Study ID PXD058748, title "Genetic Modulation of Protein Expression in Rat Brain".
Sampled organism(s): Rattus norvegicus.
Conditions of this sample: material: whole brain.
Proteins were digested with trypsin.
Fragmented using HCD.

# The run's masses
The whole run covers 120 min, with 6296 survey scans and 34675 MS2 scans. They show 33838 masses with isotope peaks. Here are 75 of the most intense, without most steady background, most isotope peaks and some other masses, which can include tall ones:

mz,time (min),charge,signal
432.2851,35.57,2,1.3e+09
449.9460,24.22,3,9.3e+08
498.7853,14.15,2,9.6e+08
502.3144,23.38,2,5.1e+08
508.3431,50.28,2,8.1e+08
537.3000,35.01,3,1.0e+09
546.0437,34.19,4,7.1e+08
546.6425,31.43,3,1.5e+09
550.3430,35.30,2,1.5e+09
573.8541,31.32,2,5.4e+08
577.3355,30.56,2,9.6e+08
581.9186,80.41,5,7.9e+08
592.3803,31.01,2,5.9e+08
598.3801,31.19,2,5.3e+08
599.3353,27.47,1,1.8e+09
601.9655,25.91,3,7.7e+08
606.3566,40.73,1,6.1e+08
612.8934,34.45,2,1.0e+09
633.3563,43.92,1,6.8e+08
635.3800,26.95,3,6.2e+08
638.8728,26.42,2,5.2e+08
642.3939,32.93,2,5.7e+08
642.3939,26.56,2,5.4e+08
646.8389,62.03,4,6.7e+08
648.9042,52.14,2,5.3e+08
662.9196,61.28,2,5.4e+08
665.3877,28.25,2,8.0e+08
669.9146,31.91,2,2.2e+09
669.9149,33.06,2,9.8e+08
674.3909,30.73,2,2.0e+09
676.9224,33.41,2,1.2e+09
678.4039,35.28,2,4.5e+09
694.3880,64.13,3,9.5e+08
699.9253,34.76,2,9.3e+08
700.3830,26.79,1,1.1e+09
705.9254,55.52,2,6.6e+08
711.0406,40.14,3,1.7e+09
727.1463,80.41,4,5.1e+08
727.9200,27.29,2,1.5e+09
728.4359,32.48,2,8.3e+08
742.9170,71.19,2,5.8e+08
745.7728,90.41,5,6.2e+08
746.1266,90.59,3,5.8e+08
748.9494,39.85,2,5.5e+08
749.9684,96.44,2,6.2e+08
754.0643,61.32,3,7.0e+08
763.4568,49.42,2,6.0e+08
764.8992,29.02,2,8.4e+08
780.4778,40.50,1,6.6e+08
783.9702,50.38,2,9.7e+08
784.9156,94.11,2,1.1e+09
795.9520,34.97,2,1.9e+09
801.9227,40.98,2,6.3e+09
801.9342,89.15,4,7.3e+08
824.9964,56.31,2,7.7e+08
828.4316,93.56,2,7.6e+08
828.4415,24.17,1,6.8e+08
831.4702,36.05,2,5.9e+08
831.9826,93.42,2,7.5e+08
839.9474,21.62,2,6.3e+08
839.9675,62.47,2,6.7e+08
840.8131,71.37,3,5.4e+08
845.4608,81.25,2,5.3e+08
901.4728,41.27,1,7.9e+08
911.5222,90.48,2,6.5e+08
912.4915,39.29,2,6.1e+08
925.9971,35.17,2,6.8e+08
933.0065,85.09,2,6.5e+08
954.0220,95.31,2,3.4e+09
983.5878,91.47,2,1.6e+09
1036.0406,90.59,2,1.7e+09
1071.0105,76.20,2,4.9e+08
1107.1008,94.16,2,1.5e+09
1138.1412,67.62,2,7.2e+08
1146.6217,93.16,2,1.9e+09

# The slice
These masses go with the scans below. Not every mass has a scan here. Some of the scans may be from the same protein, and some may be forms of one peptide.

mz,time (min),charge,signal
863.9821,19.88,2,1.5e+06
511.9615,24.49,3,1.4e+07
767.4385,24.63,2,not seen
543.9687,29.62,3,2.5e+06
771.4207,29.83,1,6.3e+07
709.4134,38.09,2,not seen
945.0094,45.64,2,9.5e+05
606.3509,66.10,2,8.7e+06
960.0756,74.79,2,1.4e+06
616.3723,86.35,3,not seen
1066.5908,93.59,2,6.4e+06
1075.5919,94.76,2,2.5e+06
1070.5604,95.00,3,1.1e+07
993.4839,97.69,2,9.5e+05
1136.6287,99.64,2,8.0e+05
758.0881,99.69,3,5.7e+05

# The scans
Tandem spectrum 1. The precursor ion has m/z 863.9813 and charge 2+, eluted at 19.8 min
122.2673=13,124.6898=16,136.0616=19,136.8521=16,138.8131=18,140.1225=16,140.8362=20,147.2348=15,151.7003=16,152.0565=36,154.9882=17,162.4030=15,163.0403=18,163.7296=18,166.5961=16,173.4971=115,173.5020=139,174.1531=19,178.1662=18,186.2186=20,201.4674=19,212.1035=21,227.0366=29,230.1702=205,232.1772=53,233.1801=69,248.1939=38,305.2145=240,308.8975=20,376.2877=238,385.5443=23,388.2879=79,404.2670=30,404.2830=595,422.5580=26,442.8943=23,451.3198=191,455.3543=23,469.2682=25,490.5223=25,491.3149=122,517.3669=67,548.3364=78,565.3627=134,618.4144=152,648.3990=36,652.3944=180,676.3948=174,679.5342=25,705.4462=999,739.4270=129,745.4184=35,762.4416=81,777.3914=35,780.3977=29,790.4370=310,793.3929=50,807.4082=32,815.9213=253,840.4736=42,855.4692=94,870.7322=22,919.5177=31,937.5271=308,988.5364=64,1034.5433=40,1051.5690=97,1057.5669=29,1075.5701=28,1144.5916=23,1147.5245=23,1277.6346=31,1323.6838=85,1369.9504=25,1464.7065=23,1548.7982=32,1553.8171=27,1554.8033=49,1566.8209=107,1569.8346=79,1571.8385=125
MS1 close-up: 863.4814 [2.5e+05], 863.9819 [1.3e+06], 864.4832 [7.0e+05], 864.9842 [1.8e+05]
Identified fragments: 451.3198: y(1)+ | 565.3627: y(2)+ | 652.3944: y(3)+ | 739.4270: y(4)+ | 840.4736: y(5)+ | 937.5271: y(6)+ | 469.2682: y(6)++ | 1051.5690: y(7)+ | 1323.6838: y(10)+ | 404.2830: b(1)+ | 491.3149: b(2)+ | 548.3364: b(3)+ | 676.3948: b(4)+ | 790.4370: b(5)+ | 988.5364: b(7)+ | 1075.5701: b(8)+ | 919.5177: y(6)-H2O+ | 1034.5433: y(7)-NH3+ | 1057.5669: b(8)-H2O+ | 1144.5916: b(9)-H2O+ | 376.2877: a(1)+ | 648.3990: a(4)+ | 762.4416: a(5)+ | 855.4692: precursor-NH3++ | 212.1035: int(NP) | 305.2145: whole tag
Likeliest peptide: [TMTpro]-VSGQNPTSSNK[TMTpro]
Chance of being right: 0.99

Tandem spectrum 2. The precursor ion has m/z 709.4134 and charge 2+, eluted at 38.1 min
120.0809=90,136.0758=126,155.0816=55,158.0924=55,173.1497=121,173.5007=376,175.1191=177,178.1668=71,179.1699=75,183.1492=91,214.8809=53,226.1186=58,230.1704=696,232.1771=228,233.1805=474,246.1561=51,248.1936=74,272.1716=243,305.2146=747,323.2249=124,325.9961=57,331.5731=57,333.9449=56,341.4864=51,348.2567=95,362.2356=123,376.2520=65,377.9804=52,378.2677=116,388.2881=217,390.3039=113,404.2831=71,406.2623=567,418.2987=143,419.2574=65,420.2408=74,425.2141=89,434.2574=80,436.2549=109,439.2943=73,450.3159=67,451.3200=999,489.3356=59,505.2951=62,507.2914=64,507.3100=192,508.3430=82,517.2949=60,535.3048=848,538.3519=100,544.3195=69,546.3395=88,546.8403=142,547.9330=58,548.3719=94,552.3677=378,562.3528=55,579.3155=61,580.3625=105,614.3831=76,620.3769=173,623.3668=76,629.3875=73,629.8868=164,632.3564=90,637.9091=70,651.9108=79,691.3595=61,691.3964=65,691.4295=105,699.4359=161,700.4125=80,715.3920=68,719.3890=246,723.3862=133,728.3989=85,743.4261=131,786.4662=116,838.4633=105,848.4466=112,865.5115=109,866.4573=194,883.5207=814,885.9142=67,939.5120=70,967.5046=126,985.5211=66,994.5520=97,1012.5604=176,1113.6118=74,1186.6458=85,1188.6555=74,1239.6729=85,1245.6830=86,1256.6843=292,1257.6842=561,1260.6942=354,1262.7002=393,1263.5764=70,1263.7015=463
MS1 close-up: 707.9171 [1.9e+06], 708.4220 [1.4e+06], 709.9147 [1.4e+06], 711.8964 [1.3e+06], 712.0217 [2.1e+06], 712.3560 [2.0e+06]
Identified fragments: 451.3200: y(1)+ | 552.3677: y(2)+ | 699.4359: y(3)+ | 786.4662: y(4)+ | 883.5207: y(5)+ | 1012.5604: y(6)+ | 406.2623: b(1)+ | 535.3048: b(2)+ | 632.3564: b(3)+ | 719.3890: b(4)+ | 866.4573: b(5)+ | 967.5046: b(6)+ | 865.5115: y(5)-H2O+ | 994.5520: y(6)-H2O+ | 517.2949: b(2)-H2O+ | 848.4466: b(5)-H2O+ | 378.2677: a(1)+ | 507.3100: a(2)+ | 691.3964: a(4)+ | 838.4633: a(5)+ | 939.5120: a(6)+ | 700.4125: precursor-H2O++ | 120.0809: imm F | 305.2146: whole tag
Likeliest peptide: [TMTpro]-TEPSFTK[TMTpro]
Chance of being right: 0.99

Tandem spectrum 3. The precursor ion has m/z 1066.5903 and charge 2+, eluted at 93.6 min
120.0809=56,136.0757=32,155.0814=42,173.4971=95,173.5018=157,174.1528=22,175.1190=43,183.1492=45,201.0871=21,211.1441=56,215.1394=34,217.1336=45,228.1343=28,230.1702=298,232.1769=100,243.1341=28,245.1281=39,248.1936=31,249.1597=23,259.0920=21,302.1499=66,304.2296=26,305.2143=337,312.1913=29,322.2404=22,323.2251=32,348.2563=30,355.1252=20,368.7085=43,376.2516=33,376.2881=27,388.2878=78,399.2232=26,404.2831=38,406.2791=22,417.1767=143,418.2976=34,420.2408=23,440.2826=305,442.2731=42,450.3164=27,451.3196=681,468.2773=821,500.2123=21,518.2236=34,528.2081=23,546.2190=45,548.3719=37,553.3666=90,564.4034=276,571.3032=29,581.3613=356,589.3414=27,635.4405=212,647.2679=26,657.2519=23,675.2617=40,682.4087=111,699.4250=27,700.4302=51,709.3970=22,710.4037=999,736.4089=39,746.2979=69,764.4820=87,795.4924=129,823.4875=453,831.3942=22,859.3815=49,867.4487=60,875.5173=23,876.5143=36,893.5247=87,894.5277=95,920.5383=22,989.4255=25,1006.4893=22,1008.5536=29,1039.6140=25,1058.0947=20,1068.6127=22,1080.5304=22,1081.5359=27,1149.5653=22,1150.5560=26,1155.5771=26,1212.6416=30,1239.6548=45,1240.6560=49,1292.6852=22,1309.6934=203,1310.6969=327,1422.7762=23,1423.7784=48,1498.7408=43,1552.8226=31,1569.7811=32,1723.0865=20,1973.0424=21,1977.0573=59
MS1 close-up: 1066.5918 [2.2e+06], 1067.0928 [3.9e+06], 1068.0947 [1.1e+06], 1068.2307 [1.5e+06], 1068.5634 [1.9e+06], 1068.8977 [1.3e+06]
Identified fragments: 451.3196: y(1)+ | 564.4034: y(2)+ | 635.4405: y(3)+ | 764.4820: y(4)+ | 893.5247: y(5)+ | 1008.5536: y(6)+ | 1212.6416: y(8)+ | 1309.6934: y(9)+ | 1422.7762: y(10)+ | 468.2773: b(1)+ | 581.3613: b(2)+ | 710.4037: b(3)+ | 823.4875: b(4)+ | 920.5383: b(5)+ | 1239.6548: b(8)+ | 875.5173: y(5)-H2O+ | 440.2826: a(1)+ | 553.3666: a(2)+ | 682.4087: a(3)+ | 795.4924: a(4)+ | 183.1492: int(LP-CO) | 201.0871: int(EA) | 211.1441: int(LP) | 215.1394: int(IE-CO) | 217.1336: int(PF-CO) | 243.1341: int(IE) | 245.1281: int(PF) | 259.0920: int(EE) | 302.1499: int(PFG) | 417.1767: int(PFGD) | 546.2190: int(PFGDE) | 675.2617: int(PFGDEE) | 120.0809: imm F | 136.0757: imm Y | 305.2143: whole tag | 894.5277: y(5)+ isotope | 1240.6560: b(8)+ isotope
Likeliest peptide: [TMTpro]-YIELPFGDEEALK[TMTpro]
Chance of being right: 0.99

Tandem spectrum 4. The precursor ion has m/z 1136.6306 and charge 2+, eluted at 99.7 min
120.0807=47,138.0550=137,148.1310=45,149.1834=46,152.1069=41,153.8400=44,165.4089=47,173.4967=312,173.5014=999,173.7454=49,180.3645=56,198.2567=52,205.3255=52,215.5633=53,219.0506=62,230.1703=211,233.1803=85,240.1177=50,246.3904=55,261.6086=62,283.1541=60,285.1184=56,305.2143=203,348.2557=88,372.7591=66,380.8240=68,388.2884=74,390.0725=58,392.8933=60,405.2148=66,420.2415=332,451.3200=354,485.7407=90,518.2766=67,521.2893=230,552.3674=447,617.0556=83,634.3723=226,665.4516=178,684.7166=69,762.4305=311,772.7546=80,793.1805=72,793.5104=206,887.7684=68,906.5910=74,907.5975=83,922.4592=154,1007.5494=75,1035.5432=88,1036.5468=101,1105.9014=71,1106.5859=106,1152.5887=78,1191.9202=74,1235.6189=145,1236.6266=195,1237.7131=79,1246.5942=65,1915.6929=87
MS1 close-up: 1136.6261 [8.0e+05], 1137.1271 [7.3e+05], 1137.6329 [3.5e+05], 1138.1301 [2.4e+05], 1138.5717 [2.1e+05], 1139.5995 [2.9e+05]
Identified fragments: 451.3200: y(1)+ | 552.3674: y(2)+ | 665.4516: y(3)+ | 793.5104: y(4)+ | 906.5910: y(5)+ | 1237.7131: y(8)+ | 420.2415: b(1)+ | 521.2893: b(2)+ | 634.3723: b(3)+ | 762.4305: b(4)+ | 922.4592: b(5)+ | 1035.5432: b(6)+ | 1106.5859: b(7)+ | 1235.6189: b(8)+ | 1007.5494: a(6)+ | 305.2143: whole tag | 907.5975: y(5)+ isotope | 1036.5468: b(6)+ isotope | 1236.6266: b(8)+ isotope
Likeliest peptide: [TMTpro]-DTLQC[Carbamidomethyl]IAEMLQITK[TMTpro]
Chance of being right: 0.99

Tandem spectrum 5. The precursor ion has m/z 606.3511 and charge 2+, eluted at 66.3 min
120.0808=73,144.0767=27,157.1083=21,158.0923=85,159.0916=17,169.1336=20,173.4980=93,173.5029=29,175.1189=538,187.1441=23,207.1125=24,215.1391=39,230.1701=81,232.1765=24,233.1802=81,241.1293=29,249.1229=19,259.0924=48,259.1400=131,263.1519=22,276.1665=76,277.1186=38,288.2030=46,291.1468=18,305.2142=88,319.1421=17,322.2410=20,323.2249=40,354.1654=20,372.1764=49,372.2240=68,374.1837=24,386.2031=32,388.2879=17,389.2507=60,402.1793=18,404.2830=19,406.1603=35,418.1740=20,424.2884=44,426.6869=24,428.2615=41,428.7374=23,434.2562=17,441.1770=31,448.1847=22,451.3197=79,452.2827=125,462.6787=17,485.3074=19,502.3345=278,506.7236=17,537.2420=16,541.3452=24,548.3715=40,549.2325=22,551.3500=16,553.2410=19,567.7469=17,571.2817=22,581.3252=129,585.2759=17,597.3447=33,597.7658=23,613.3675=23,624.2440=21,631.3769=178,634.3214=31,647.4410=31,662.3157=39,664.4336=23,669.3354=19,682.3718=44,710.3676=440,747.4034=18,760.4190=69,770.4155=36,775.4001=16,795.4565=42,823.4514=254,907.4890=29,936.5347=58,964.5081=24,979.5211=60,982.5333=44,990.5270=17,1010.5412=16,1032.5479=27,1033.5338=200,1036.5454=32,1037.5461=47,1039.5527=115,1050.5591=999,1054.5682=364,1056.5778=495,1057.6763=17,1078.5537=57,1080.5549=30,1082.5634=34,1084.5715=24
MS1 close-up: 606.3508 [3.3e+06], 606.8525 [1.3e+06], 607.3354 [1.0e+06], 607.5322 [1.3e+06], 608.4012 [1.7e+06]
Identified fragments: 175.1189: y(1)+ | 276.1665: y(2)+ | 389.2507: y(3)+ | 502.3345: y(4)+ | 631.3769: y(5)+ | 760.4190: y(6)+ | 452.2827: b(1)+ | 581.3252: b(2)+ | 710.3676: b(3)+ | 823.4514: b(4)+ | 936.5347: b(5)+ | 157.1083: y(1)-H2O+ | 158.0923: y(1)-NH3+ | 259.1400: y(2)-NH3+ | 372.2240: y(3)-NH3+ | 485.3074: y(4)-NH3+ | 613.3675: y(5)-H2O+ | 424.2884: a(1)+ | 682.3718: a(3)+ | 795.4565: a(4)+ | 597.3447: precursor-H2O++ | 354.1654: int(EEI-H2O) | 372.1764: int(EEI) | 120.0808: imm F | 305.2142: whole tag
Likeliest peptide: [TMTpro]-FEEILTR
Chance of being right: 0.99

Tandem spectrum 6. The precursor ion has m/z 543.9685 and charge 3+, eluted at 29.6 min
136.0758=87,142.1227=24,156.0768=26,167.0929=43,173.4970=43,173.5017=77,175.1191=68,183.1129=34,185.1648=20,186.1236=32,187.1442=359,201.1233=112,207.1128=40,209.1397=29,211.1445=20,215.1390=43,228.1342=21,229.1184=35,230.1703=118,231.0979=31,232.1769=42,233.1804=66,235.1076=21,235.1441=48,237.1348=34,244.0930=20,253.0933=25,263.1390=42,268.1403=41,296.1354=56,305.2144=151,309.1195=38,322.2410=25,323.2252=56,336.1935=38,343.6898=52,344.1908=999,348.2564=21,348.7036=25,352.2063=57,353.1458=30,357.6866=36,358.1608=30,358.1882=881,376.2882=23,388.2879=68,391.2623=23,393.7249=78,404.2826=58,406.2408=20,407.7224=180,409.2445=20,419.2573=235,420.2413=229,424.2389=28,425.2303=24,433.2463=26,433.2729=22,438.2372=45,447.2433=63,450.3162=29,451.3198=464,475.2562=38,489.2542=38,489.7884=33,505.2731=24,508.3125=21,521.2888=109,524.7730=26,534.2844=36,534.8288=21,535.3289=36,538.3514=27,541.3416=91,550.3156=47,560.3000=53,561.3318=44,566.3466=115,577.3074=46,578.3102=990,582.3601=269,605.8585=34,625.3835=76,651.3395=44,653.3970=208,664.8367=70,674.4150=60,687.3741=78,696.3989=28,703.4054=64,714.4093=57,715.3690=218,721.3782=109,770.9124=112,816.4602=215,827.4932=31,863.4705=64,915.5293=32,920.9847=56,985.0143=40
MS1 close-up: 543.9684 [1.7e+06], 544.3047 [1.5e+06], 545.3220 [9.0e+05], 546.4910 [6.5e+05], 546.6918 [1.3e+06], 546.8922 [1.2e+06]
Identified fragments: 451.3198: y(1)+ | 582.3601: y(2)+ | 653.3970: y(3)+ | 816.4602: y(4)+ | 915.5293: y(5)+ | 420.2413: b(1)+ | 521.2888: b(2)+ | 578.3102: b(3)+ | 715.3690: b(4)+ | 358.1882: b(4)++ | 407.7224: b(5)++ | 489.2542: b(6)++ | 524.7730: b(7)++ | 560.3000: b(3)-H2O+ | 550.3156: a(3)+ | 687.3741: a(4)+ | 207.1128: int(YA-CO) | 209.1397: int(HV-CO) | 235.1076: int(YA) | 235.1441: int(VY-CO) | 237.1348: int(HV) | 263.1390: int(VY) | 296.1354: int(TGH) | 136.0758: imm Y | 305.2144: whole tag
Likeliest peptide: [TMTpro]-DTGHVYAMK[TMTpro]
Chance of being right: 0.99

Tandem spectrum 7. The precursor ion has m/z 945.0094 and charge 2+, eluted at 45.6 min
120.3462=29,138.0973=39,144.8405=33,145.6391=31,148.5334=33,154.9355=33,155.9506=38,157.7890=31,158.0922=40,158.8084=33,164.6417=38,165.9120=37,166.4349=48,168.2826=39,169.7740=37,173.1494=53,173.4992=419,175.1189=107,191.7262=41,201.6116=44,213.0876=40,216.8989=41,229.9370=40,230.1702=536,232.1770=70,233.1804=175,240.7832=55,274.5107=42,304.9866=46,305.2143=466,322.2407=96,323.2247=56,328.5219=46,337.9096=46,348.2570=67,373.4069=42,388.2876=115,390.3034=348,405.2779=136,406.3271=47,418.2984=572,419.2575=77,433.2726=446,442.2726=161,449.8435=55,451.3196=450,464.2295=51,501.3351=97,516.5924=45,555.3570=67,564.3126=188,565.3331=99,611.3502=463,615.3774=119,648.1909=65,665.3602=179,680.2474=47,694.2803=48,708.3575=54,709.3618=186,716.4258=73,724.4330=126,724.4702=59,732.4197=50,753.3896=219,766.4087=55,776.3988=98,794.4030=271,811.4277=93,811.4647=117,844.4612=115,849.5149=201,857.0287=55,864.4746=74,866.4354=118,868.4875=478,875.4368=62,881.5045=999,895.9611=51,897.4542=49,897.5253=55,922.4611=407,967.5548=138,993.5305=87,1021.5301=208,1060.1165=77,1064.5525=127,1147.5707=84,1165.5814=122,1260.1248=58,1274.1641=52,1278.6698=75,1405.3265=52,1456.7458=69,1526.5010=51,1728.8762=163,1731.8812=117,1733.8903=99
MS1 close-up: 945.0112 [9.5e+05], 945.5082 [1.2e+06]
Identified fragments: 451.3196: y(1)+ | 611.3502: y(2)+ | 724.4330: y(3)+ | 811.4647: y(4)+ | 868.4875: y(5)+ | 967.5548: y(6)+ | 1456.7458: y(10)+ | 433.2726: b(1)+ | 564.3126: b(2)+ | 665.3602: b(3)+ | 794.4030: b(4)+ | 922.4611: b(5)+ | 1021.5301: b(6)+ | 1165.5814: b(8)+ | 1278.6698: b(9)+ | 776.3988: b(4)-H2O+ | 1147.5707: b(8)-H2O+ | 405.2779: a(1)+ | 766.4087: a(4)+ | 993.5305: a(6)+ | 305.2143: whole tag
Likeliest peptide: [TMTpro]-QMTEQVGSIC[Carbamidomethyl]K[TMTpro]
Chance of being right: 0.99

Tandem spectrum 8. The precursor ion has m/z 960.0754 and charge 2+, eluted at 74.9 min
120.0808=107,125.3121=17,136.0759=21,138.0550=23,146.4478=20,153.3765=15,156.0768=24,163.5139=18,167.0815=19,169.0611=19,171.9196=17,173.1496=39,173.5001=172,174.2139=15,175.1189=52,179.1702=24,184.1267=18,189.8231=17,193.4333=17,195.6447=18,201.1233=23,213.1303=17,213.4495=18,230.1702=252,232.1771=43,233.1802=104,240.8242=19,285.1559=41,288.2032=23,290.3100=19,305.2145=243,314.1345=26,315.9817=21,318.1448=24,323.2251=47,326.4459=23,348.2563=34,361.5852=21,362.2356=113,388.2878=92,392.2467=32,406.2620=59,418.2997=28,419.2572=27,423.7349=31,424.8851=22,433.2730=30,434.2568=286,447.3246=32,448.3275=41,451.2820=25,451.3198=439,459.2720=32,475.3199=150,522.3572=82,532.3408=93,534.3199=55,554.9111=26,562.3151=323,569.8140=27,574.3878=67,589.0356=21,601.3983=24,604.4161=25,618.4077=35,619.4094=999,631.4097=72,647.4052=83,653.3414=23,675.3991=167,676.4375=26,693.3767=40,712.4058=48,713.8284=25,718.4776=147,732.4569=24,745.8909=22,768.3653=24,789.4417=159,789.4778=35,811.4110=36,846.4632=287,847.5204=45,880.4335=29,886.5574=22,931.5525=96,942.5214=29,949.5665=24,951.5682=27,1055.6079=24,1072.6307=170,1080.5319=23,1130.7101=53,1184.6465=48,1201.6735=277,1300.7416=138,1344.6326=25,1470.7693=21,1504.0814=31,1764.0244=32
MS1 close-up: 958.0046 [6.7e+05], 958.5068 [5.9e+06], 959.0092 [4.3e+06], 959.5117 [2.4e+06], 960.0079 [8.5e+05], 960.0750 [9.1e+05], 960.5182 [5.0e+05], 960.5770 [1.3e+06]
Identified fragments: 451.3198: y(1)+ | 522.3572: y(2)+ | 619.4094: y(3)+ | 718.4776: y(4)+ | 847.5204: y(5)+ | 1130.7101: y(8)+ | 434.2568: b(1)+ | 562.3151: b(2)+ | 675.3991: b(3)+ | 789.4417: b(4)+ | 846.4632: b(5)+ | 1072.6307: b(7)+ | 1201.6735: b(8)+ | 1300.7416: b(9)+ | 601.3983: y(3)-H2O+ | 942.5214: b(6)-NH3+ | 1055.6079: b(7)-NH3+ | 1184.6465: b(8)-NH3+ | 406.2620: a(1)+ | 534.3199: a(2)+ | 647.4052: a(3)+ | 951.5682: precursor-NH3++ | 285.1559: int(ING) | 305.2145: whole tag
Likeliest peptide: [TMTpro]-EQINGIIEVPAK[TMTpro]
Chance of being right: 0.99

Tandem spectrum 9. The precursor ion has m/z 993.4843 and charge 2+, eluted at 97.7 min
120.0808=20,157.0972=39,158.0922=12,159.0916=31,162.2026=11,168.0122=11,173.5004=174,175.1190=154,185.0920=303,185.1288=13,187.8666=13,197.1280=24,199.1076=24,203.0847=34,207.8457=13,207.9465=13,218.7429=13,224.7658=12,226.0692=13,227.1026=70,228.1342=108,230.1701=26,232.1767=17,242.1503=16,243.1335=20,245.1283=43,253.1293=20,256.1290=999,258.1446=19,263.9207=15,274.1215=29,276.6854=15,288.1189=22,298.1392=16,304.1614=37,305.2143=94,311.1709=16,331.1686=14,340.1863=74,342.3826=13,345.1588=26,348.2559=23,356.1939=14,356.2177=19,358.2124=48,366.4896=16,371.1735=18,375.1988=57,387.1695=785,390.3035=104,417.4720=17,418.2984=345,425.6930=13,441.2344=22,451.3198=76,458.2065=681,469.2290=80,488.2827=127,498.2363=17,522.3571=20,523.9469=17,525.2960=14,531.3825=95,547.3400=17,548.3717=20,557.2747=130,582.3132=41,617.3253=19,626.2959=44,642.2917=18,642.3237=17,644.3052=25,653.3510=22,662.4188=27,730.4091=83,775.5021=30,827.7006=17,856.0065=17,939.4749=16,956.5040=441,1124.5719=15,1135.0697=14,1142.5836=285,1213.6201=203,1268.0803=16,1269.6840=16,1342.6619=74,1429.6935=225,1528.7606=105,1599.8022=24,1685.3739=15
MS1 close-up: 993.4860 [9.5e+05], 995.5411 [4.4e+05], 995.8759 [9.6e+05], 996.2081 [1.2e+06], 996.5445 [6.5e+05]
Identified fragments: 175.1190: y(1)+ | 304.1614: y(2)+ | 375.1988: y(3)+ | 488.2827: y(4)+ | 617.3253: y(5)+ | 730.4091: y(6)+ | 956.5040: y(8)+ | 1142.5836: y(9)+ | 1213.6201: y(10)+ | 1342.6619: y(11)+ | 1429.6935: y(12)+ | 1528.7606: y(13)+ | 1599.8022: y(14)+ | 185.0920: b(2)+ | 256.1290: b(3)+ | 387.1695: b(4)+ | 458.2065: b(5)+ | 557.2747: b(6)+ | 644.3052: b(7)+ | 158.0922: y(1)-NH3+ | 939.4749: y(8)-NH3+ | 1124.5719: y(9)-H2O+ | 626.2959: b(7)-H2O+ | 157.0972: a(2)+ | 228.1342: a(3)+ | 185.1288: int(LA) | 199.1076: int(PE-CO) | 203.0847: int(AM) | 227.1026: int(PE) | 243.1335: int(EL) | 258.1446: int(AVS) | 274.1215: int(AAM) | 288.1189: int(SEA) | 340.1863: int(PEL) | 345.1588: int(AAMA) | 356.2177: int(LEL) | 469.2290: int(PELE) | 582.3132: int(PELEL) | 653.3510: int(PELELA) | 159.0916: imm W
Likeliest peptide: [Acetyl]-AAAMAVSEAWPELELAER
Chance of being right: 0.99

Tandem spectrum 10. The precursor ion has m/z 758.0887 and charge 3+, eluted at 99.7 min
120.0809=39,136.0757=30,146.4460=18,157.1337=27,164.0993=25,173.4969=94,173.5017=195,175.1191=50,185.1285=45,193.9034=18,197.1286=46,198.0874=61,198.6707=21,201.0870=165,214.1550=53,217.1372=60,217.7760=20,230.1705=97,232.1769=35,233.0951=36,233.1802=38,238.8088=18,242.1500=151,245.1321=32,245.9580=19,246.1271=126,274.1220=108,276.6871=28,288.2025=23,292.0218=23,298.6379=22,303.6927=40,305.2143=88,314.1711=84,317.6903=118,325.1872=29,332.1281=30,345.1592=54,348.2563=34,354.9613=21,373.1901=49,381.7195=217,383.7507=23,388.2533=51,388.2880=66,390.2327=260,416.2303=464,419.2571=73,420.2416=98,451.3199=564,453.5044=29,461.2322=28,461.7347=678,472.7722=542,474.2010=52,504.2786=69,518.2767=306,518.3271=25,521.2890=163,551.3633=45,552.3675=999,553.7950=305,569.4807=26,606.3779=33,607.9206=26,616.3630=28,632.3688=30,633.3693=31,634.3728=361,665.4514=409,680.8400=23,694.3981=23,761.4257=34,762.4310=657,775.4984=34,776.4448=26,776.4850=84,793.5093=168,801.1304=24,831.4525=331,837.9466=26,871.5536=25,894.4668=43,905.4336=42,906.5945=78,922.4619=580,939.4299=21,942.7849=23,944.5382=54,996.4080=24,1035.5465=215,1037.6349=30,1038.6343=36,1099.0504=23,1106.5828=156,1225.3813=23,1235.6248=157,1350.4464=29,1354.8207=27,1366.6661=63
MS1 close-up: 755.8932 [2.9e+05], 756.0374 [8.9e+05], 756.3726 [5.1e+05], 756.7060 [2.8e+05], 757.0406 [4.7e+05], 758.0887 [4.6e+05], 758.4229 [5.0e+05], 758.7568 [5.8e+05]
Same neutral mass as scan 4, in a different charge state and at about the same time. The peaks in common include that scan's b(6)+, b(7)+, b(8)+, y(1)+, y(2)+, y(3)+, y(4)+ and y(5)+.
Identified fragments: 451.3199: y(1)+ | 552.3675: y(2)+ | 276.6871: y(2)++ | 665.4514: y(3)+ | 793.5093: y(4)+ | 906.5945: y(5)+ | 1037.6349: y(6)+ | 420.2416: b(1)+ | 521.2890: b(2)+ | 634.3728: b(3)+ | 762.4310: b(4)+ | 922.4619: b(5)+ | 1035.5465: b(6)+ | 1106.5828: b(7)+ | 1235.6248: b(8)+ | 1366.6661: b(9)+ | 775.4984: y(4)-H2O+ | 776.4850: y(4)-NH3+ | 388.2533: y(4)-H2O++ | 616.3630: b(3)-H2O+ | 905.4336: b(5)-NH3+ | 606.3779: a(3)+ | 894.4668: a(5)+ | 157.1337: int(IA-CO) | 185.1285: int(IA) | 201.0870: int(AE) | 214.1550: int(LQ-CO) | 217.1372: int(ML-CO) | 242.1500: int(LQ) | 245.1321: int(ML) | 246.1271: int(C[Carbamidomethyl]I-CO) | 274.1220: int(C[Carbamidomethyl]I) | 314.1711: int(IAE) | 332.1281: int(AEM) | 345.1592: int(C[Carbamidomethyl]IA) | 373.1901: int(MLQ) | 474.2010: int(C[Carbamidomethyl]IAE) | 305.2143: whole tag | 1038.6343: y(6)+ isotope
Likeliest peptide: [TMTpro]-DTLQC[Carbamidomethyl]IAEMLQITK[TMTpro]
Chance of being right: 0.99

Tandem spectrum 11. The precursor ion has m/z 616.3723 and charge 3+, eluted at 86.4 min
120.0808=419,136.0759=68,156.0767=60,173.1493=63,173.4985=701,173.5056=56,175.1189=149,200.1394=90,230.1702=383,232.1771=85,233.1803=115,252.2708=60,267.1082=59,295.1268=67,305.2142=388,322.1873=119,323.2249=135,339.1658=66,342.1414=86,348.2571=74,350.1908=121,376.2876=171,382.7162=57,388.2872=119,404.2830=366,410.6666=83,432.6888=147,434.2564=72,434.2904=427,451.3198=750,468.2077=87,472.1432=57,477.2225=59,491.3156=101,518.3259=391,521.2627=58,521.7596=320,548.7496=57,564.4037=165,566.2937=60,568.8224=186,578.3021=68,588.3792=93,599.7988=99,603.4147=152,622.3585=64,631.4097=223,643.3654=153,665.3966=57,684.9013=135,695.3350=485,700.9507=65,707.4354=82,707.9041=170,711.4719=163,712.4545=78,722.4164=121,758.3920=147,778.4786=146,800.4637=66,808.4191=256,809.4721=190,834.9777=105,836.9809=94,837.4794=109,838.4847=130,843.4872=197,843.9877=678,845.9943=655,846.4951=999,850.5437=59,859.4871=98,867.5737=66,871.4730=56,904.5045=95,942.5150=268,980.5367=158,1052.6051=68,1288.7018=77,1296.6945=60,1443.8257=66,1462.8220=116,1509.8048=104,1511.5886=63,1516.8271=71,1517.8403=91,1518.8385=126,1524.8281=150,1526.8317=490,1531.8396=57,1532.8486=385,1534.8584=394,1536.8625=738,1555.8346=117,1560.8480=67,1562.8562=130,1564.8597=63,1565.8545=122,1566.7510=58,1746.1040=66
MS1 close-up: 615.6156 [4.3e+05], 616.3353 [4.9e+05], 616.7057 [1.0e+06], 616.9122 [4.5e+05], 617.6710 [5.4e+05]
Identified fragments: 451.3198: y(1)+ | 564.4037: y(2)+ | 711.4719: y(3)+ | 867.5737: y(4)+ | 434.2904: y(4)++ | 665.3966: y(8)++ | 1443.8257: y(9)+ | 722.4164: y(9)++ | 404.2830: b(1)+ | 518.3259: b(2)+ | 631.4097: b(3)+ | 778.4786: b(4)+ | 980.5367: b(6)+ | 568.8224: b(7)++ | 850.5437: y(4)-NH3+ | 1052.6051: y(6)-NH3+ | 376.2876: a(1)+ | 603.4147: a(3)+ | 120.0808: imm F | 305.2142: whole tag
Likeliest peptide: [TMTpro]-VNLFSDRFIK[TMTpro]
Chance of being right: 0.99

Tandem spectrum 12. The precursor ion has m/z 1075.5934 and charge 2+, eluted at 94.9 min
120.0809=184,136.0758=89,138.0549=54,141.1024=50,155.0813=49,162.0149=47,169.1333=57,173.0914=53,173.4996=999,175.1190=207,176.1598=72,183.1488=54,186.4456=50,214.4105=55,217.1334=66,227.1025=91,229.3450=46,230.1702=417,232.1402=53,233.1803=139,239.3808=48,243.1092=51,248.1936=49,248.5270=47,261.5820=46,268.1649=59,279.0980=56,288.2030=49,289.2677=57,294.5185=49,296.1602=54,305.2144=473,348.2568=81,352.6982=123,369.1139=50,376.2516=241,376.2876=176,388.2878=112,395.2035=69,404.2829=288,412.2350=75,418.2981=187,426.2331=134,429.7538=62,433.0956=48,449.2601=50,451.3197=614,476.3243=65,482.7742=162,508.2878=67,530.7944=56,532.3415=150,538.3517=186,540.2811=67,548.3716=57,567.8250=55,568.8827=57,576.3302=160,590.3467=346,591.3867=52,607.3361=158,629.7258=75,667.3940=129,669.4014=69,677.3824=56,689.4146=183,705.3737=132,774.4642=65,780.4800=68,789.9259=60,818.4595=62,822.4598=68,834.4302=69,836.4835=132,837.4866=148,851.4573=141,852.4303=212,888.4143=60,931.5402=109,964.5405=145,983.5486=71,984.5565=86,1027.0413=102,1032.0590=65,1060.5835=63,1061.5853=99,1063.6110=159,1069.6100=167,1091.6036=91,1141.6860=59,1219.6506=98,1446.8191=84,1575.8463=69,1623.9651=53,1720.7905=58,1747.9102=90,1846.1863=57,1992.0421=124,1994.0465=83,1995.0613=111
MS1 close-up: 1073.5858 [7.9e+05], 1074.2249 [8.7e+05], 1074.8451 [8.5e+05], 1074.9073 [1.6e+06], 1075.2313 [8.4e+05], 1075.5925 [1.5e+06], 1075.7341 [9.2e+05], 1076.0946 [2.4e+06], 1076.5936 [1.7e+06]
Identified fragments: 175.1190: y(1)+ | 232.1402: y(2)+ | 395.2035: y(3)+ | 508.2878: y(4)+ | 1219.6506: y(10)+ | 404.2829: b(1)+ | 576.3302: b(3)+ | 705.3737: b(4)+ | 818.4595: b(5)+ | 931.5402: b(6)+ | 1060.5835: b(7)+ | 376.2876: a(1)+ | 677.3824: a(4)+ | 136.0758: imm Y | 305.2144: whole tag
Likeliest peptide: [TMTpro]-VGDELLEINNQILYGR
Chance of being right: 0.90

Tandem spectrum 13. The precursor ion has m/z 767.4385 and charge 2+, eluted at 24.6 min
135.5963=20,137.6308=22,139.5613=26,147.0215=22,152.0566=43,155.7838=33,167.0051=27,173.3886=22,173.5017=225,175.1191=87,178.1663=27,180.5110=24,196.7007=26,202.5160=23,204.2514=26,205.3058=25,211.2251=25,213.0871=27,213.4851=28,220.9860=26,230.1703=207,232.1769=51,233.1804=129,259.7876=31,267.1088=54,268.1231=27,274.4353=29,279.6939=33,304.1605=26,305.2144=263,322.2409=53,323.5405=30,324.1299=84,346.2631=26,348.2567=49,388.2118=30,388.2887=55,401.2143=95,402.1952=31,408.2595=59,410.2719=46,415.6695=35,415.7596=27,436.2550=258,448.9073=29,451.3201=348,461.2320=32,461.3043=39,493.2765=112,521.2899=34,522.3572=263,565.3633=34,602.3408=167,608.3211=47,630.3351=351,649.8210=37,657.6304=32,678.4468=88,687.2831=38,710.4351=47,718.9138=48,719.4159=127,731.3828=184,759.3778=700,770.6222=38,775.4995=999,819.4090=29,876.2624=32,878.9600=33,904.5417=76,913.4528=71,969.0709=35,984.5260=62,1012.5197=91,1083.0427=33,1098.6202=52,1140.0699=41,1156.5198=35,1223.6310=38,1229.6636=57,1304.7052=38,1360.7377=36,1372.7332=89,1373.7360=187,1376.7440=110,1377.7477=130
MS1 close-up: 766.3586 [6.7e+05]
Identified fragments: 451.3201: y(1)+ | 522.3572: y(2)+ | 678.4468: y(4)+ | 775.4995: y(5)+ | 904.5417: y(6)+ | 1098.6202: y(8)+ | 436.2550: b(1)+ | 493.2765: b(2)+ | 630.3351: b(3)+ | 759.3778: b(4)+ | 913.4528: b(6)+ | 1012.5197: b(7)+ | 408.2595: a(1)+ | 602.3408: a(3)+ | 731.3828: a(4)+ | 984.5260: a(7)+ | 267.1088: int(HE) | 324.1299: int(GHE) | 305.2144: whole tag
Likeliest peptide: [TMTpro]-MGHEPGVAK[TMTpro]
Chance of being right: 0.99

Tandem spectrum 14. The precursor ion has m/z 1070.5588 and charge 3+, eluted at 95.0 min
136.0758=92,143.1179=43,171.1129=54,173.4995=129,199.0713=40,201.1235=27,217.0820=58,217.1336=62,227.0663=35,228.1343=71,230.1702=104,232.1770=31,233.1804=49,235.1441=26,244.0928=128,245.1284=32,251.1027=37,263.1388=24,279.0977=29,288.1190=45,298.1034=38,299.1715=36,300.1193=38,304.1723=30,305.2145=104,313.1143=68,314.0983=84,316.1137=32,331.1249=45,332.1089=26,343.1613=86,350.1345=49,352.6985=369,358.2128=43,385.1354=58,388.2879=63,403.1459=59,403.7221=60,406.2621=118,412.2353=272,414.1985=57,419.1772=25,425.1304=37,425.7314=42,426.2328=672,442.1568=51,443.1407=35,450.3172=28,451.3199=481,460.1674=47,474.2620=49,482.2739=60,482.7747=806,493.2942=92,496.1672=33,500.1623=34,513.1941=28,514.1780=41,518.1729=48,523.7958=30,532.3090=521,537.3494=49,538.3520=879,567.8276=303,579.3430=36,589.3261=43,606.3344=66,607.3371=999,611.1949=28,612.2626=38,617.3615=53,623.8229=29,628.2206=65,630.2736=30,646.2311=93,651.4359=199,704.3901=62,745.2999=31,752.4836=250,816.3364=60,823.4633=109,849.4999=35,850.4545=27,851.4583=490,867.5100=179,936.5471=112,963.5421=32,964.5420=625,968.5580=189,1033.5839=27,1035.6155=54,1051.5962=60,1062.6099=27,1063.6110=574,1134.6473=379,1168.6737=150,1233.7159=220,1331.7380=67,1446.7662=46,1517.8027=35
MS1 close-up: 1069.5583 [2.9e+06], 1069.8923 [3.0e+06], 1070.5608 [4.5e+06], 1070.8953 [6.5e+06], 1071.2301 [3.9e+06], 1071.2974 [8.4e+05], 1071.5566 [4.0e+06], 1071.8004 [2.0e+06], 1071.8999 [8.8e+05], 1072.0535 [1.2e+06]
Identified fragments: 451.3199: y(1)+ | 538.3520: y(2)+ | 651.4359: y(3)+ | 752.4836: y(4)+ | 867.5100: y(5)+ | 968.5580: y(6)+ | 1168.6737: y(8)+ | 1331.7380: y(9)+ | 1446.7662: y(10)+ | 1517.8027: y(11)+ | 406.2621: b(1)+ | 493.2942: b(2)+ | 607.3371: b(3)+ | 704.3901: b(4)+ | 851.4583: b(5)+ | 964.5420: b(6)+ | 1063.6110: b(7)+ | 1134.6473: b(8)+ | 1233.7159: b(9)+ | 849.4999: y(5)-H2O+ | 1051.5962: y(7)-H2O+ | 589.3261: b(3)-H2O+ | 579.3430: a(3)+ | 823.4633: a(5)+ | 936.5471: a(6)+ | 1035.6155: a(7)+ | 143.1179: int(VA-CO) | 171.1129: int(VA) | 199.0713: int(SE-H2O) | 201.1235: int(VT) | 217.0820: int(SE) | 217.1336: int(PF-CO) | 228.1343: int(VQ) | 235.1441: int(YV-CO) | 244.0928: int(QD) | 245.1284: int(PF) | 251.1027: int(DY-CO) | 263.1388: int(YV) | 279.0977: int(DY) | 288.1190: int(SEA) | 298.1034: int(EAD-H2O) | 299.1715: int(AVQ) | 313.1143: int(QDS-H2O) | 314.0983: int(DSE-H2O) | 316.1137: int(EAD) | 331.1249: int(QDS) | 332.1089: int(DSE) | 343.1613: int(VQD) | 350.1345: int(ADY) | 358.2128: int(PFL) | 403.1459: int(DSEA) | 414.1985: int(AVQD) | 419.1772: int(TTDT) | 460.1674: int(QDSE) | 136.0758: imm Y | 305.2145: whole tag
Likeliest peptide: [TMTpro]-TSNPFLVAVQDSEADYVTTDTLSK[TMTpro]
Chance of being right: 0.99

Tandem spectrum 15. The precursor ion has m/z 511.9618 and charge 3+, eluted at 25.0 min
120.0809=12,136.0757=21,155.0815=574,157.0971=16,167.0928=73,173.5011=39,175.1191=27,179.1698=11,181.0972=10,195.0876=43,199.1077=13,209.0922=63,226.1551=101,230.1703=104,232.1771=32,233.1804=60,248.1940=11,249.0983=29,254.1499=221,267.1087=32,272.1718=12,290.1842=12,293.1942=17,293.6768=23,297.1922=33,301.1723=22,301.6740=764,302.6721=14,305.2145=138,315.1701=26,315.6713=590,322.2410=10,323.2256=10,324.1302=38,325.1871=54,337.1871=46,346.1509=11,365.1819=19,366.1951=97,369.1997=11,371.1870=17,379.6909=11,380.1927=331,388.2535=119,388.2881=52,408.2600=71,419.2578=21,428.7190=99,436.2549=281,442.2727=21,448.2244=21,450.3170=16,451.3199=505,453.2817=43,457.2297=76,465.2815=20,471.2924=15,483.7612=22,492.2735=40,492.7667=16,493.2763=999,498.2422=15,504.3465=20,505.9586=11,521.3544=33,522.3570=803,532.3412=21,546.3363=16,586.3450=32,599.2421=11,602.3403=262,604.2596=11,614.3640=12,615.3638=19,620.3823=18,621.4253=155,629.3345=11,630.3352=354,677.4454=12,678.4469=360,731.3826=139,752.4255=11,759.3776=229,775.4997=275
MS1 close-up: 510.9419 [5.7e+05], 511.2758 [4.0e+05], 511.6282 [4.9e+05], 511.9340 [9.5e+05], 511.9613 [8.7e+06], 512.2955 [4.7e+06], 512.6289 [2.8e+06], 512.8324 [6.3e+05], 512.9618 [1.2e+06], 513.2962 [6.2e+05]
Same neutral mass as scan 13, at another charge and at about the same time. Shared peaks include scan 13's b(1)+, b(2)+, b(3)+, b(4)+, y(1)+, y(2)+, y(4)+ and y(5)+.
Identified fragments: 451.3199: y(1)+ | 522.3570: y(2)+ | 621.4253: y(3)+ | 678.4469: y(4)+ | 775.4997: y(5)+ | 388.2535: y(5)++ | 436.2549: b(1)+ | 493.2763: b(2)+ | 630.3352: b(3)+ | 315.6713: b(3)++ | 759.3776: b(4)+ | 380.1927: b(4)++ | 428.7190: b(5)++ | 457.2297: b(6)++ | 504.3465: y(2)-H2O+ | 371.1870: b(4)-H2O++ | 448.2244: b(6)-H2O++ | 408.2600: a(1)+ | 465.2815: a(2)+ | 602.3403: a(3)+ | 731.3826: a(4)+ | 505.9586: precursor-H2O+++ | 155.0815: int(PG) | 157.0971: int(GV) | 167.0928: int(GH-CO) | 195.0876: int(GH) | 249.0983: int(HE-H2O) | 254.1499: int(PGV) | 267.1087: int(HE) | 324.1302: int(GHE) | 325.1871: int(PGVA) | 305.2145: whole tag
Likeliest peptide: [TMTpro]-MGHEPGVAK[TMTpro]
Chance of being right: 0.99

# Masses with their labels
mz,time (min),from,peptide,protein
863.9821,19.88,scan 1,[TMTpro]-VSGQNPTSSNK[TMTpro],Thy1
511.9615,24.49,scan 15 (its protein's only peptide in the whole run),[TMTpro]-MGHEPGVAK[TMTpro],Cldn11 (rests on one peptide)
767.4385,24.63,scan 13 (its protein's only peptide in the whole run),[TMTpro]-MGHEPGVAK[TMTpro],Cldn11 (rests on one peptide)
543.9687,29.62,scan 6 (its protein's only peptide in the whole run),[TMTpro]-DTGHVYAMK[TMTpro],Stk38 (rests on one peptide)
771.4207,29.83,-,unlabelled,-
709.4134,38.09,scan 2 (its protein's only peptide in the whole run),[TMTpro]-TEPSFTK[TMTpro],Dnajc16 (rests on one peptide)
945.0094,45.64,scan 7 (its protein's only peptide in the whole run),[TMTpro]-QMTEQVGSIC[Carbamidomethyl]K[TMTpro],Nup85 (rests on one peptide)
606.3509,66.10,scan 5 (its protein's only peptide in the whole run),[TMTpro]-FEEILTR,Ckm (rests on one peptide)
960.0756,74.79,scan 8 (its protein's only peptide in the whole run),[TMTpro]-EQINGIIEVPAK[TMTpro],Grik5 (rests on one peptide)
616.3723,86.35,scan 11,[TMTpro]-VNLFSDRFIK[TMTpro],Thy1
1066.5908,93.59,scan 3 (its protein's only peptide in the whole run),[TMTpro]-YIELPFGDEEALK[TMTpro],Ctss (rests on one peptide)
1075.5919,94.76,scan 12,[TMTpro]-VGDELLEINNQILYGR,Patj
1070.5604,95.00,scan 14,[TMTpro]-TSNPFLVAVQDSEADYVTTDTLSK[TMTpro],Rtn4
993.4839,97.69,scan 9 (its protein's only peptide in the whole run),[Acetyl]-AAAMAVSEAWPELELAER,Lrrc47 (rests on one peptide)
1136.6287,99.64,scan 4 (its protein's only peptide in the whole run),[TMTpro]-DTLQC[Carbamidomethyl]IAEMLQITK[TMTpro],Inpp5f (rests on one peptide)
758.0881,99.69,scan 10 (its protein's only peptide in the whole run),[TMTpro]-DTLQC[Carbamidomethyl]IAEMLQITK[TMTpro],Inpp5f (rests on one peptide)

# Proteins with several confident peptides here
- Scans 1 and 11: 2 peptides of Thy-1 membrane glycoprotein (Thy1, P01830). These scans cover residues 78-87 and 108-118 of its 161 residues.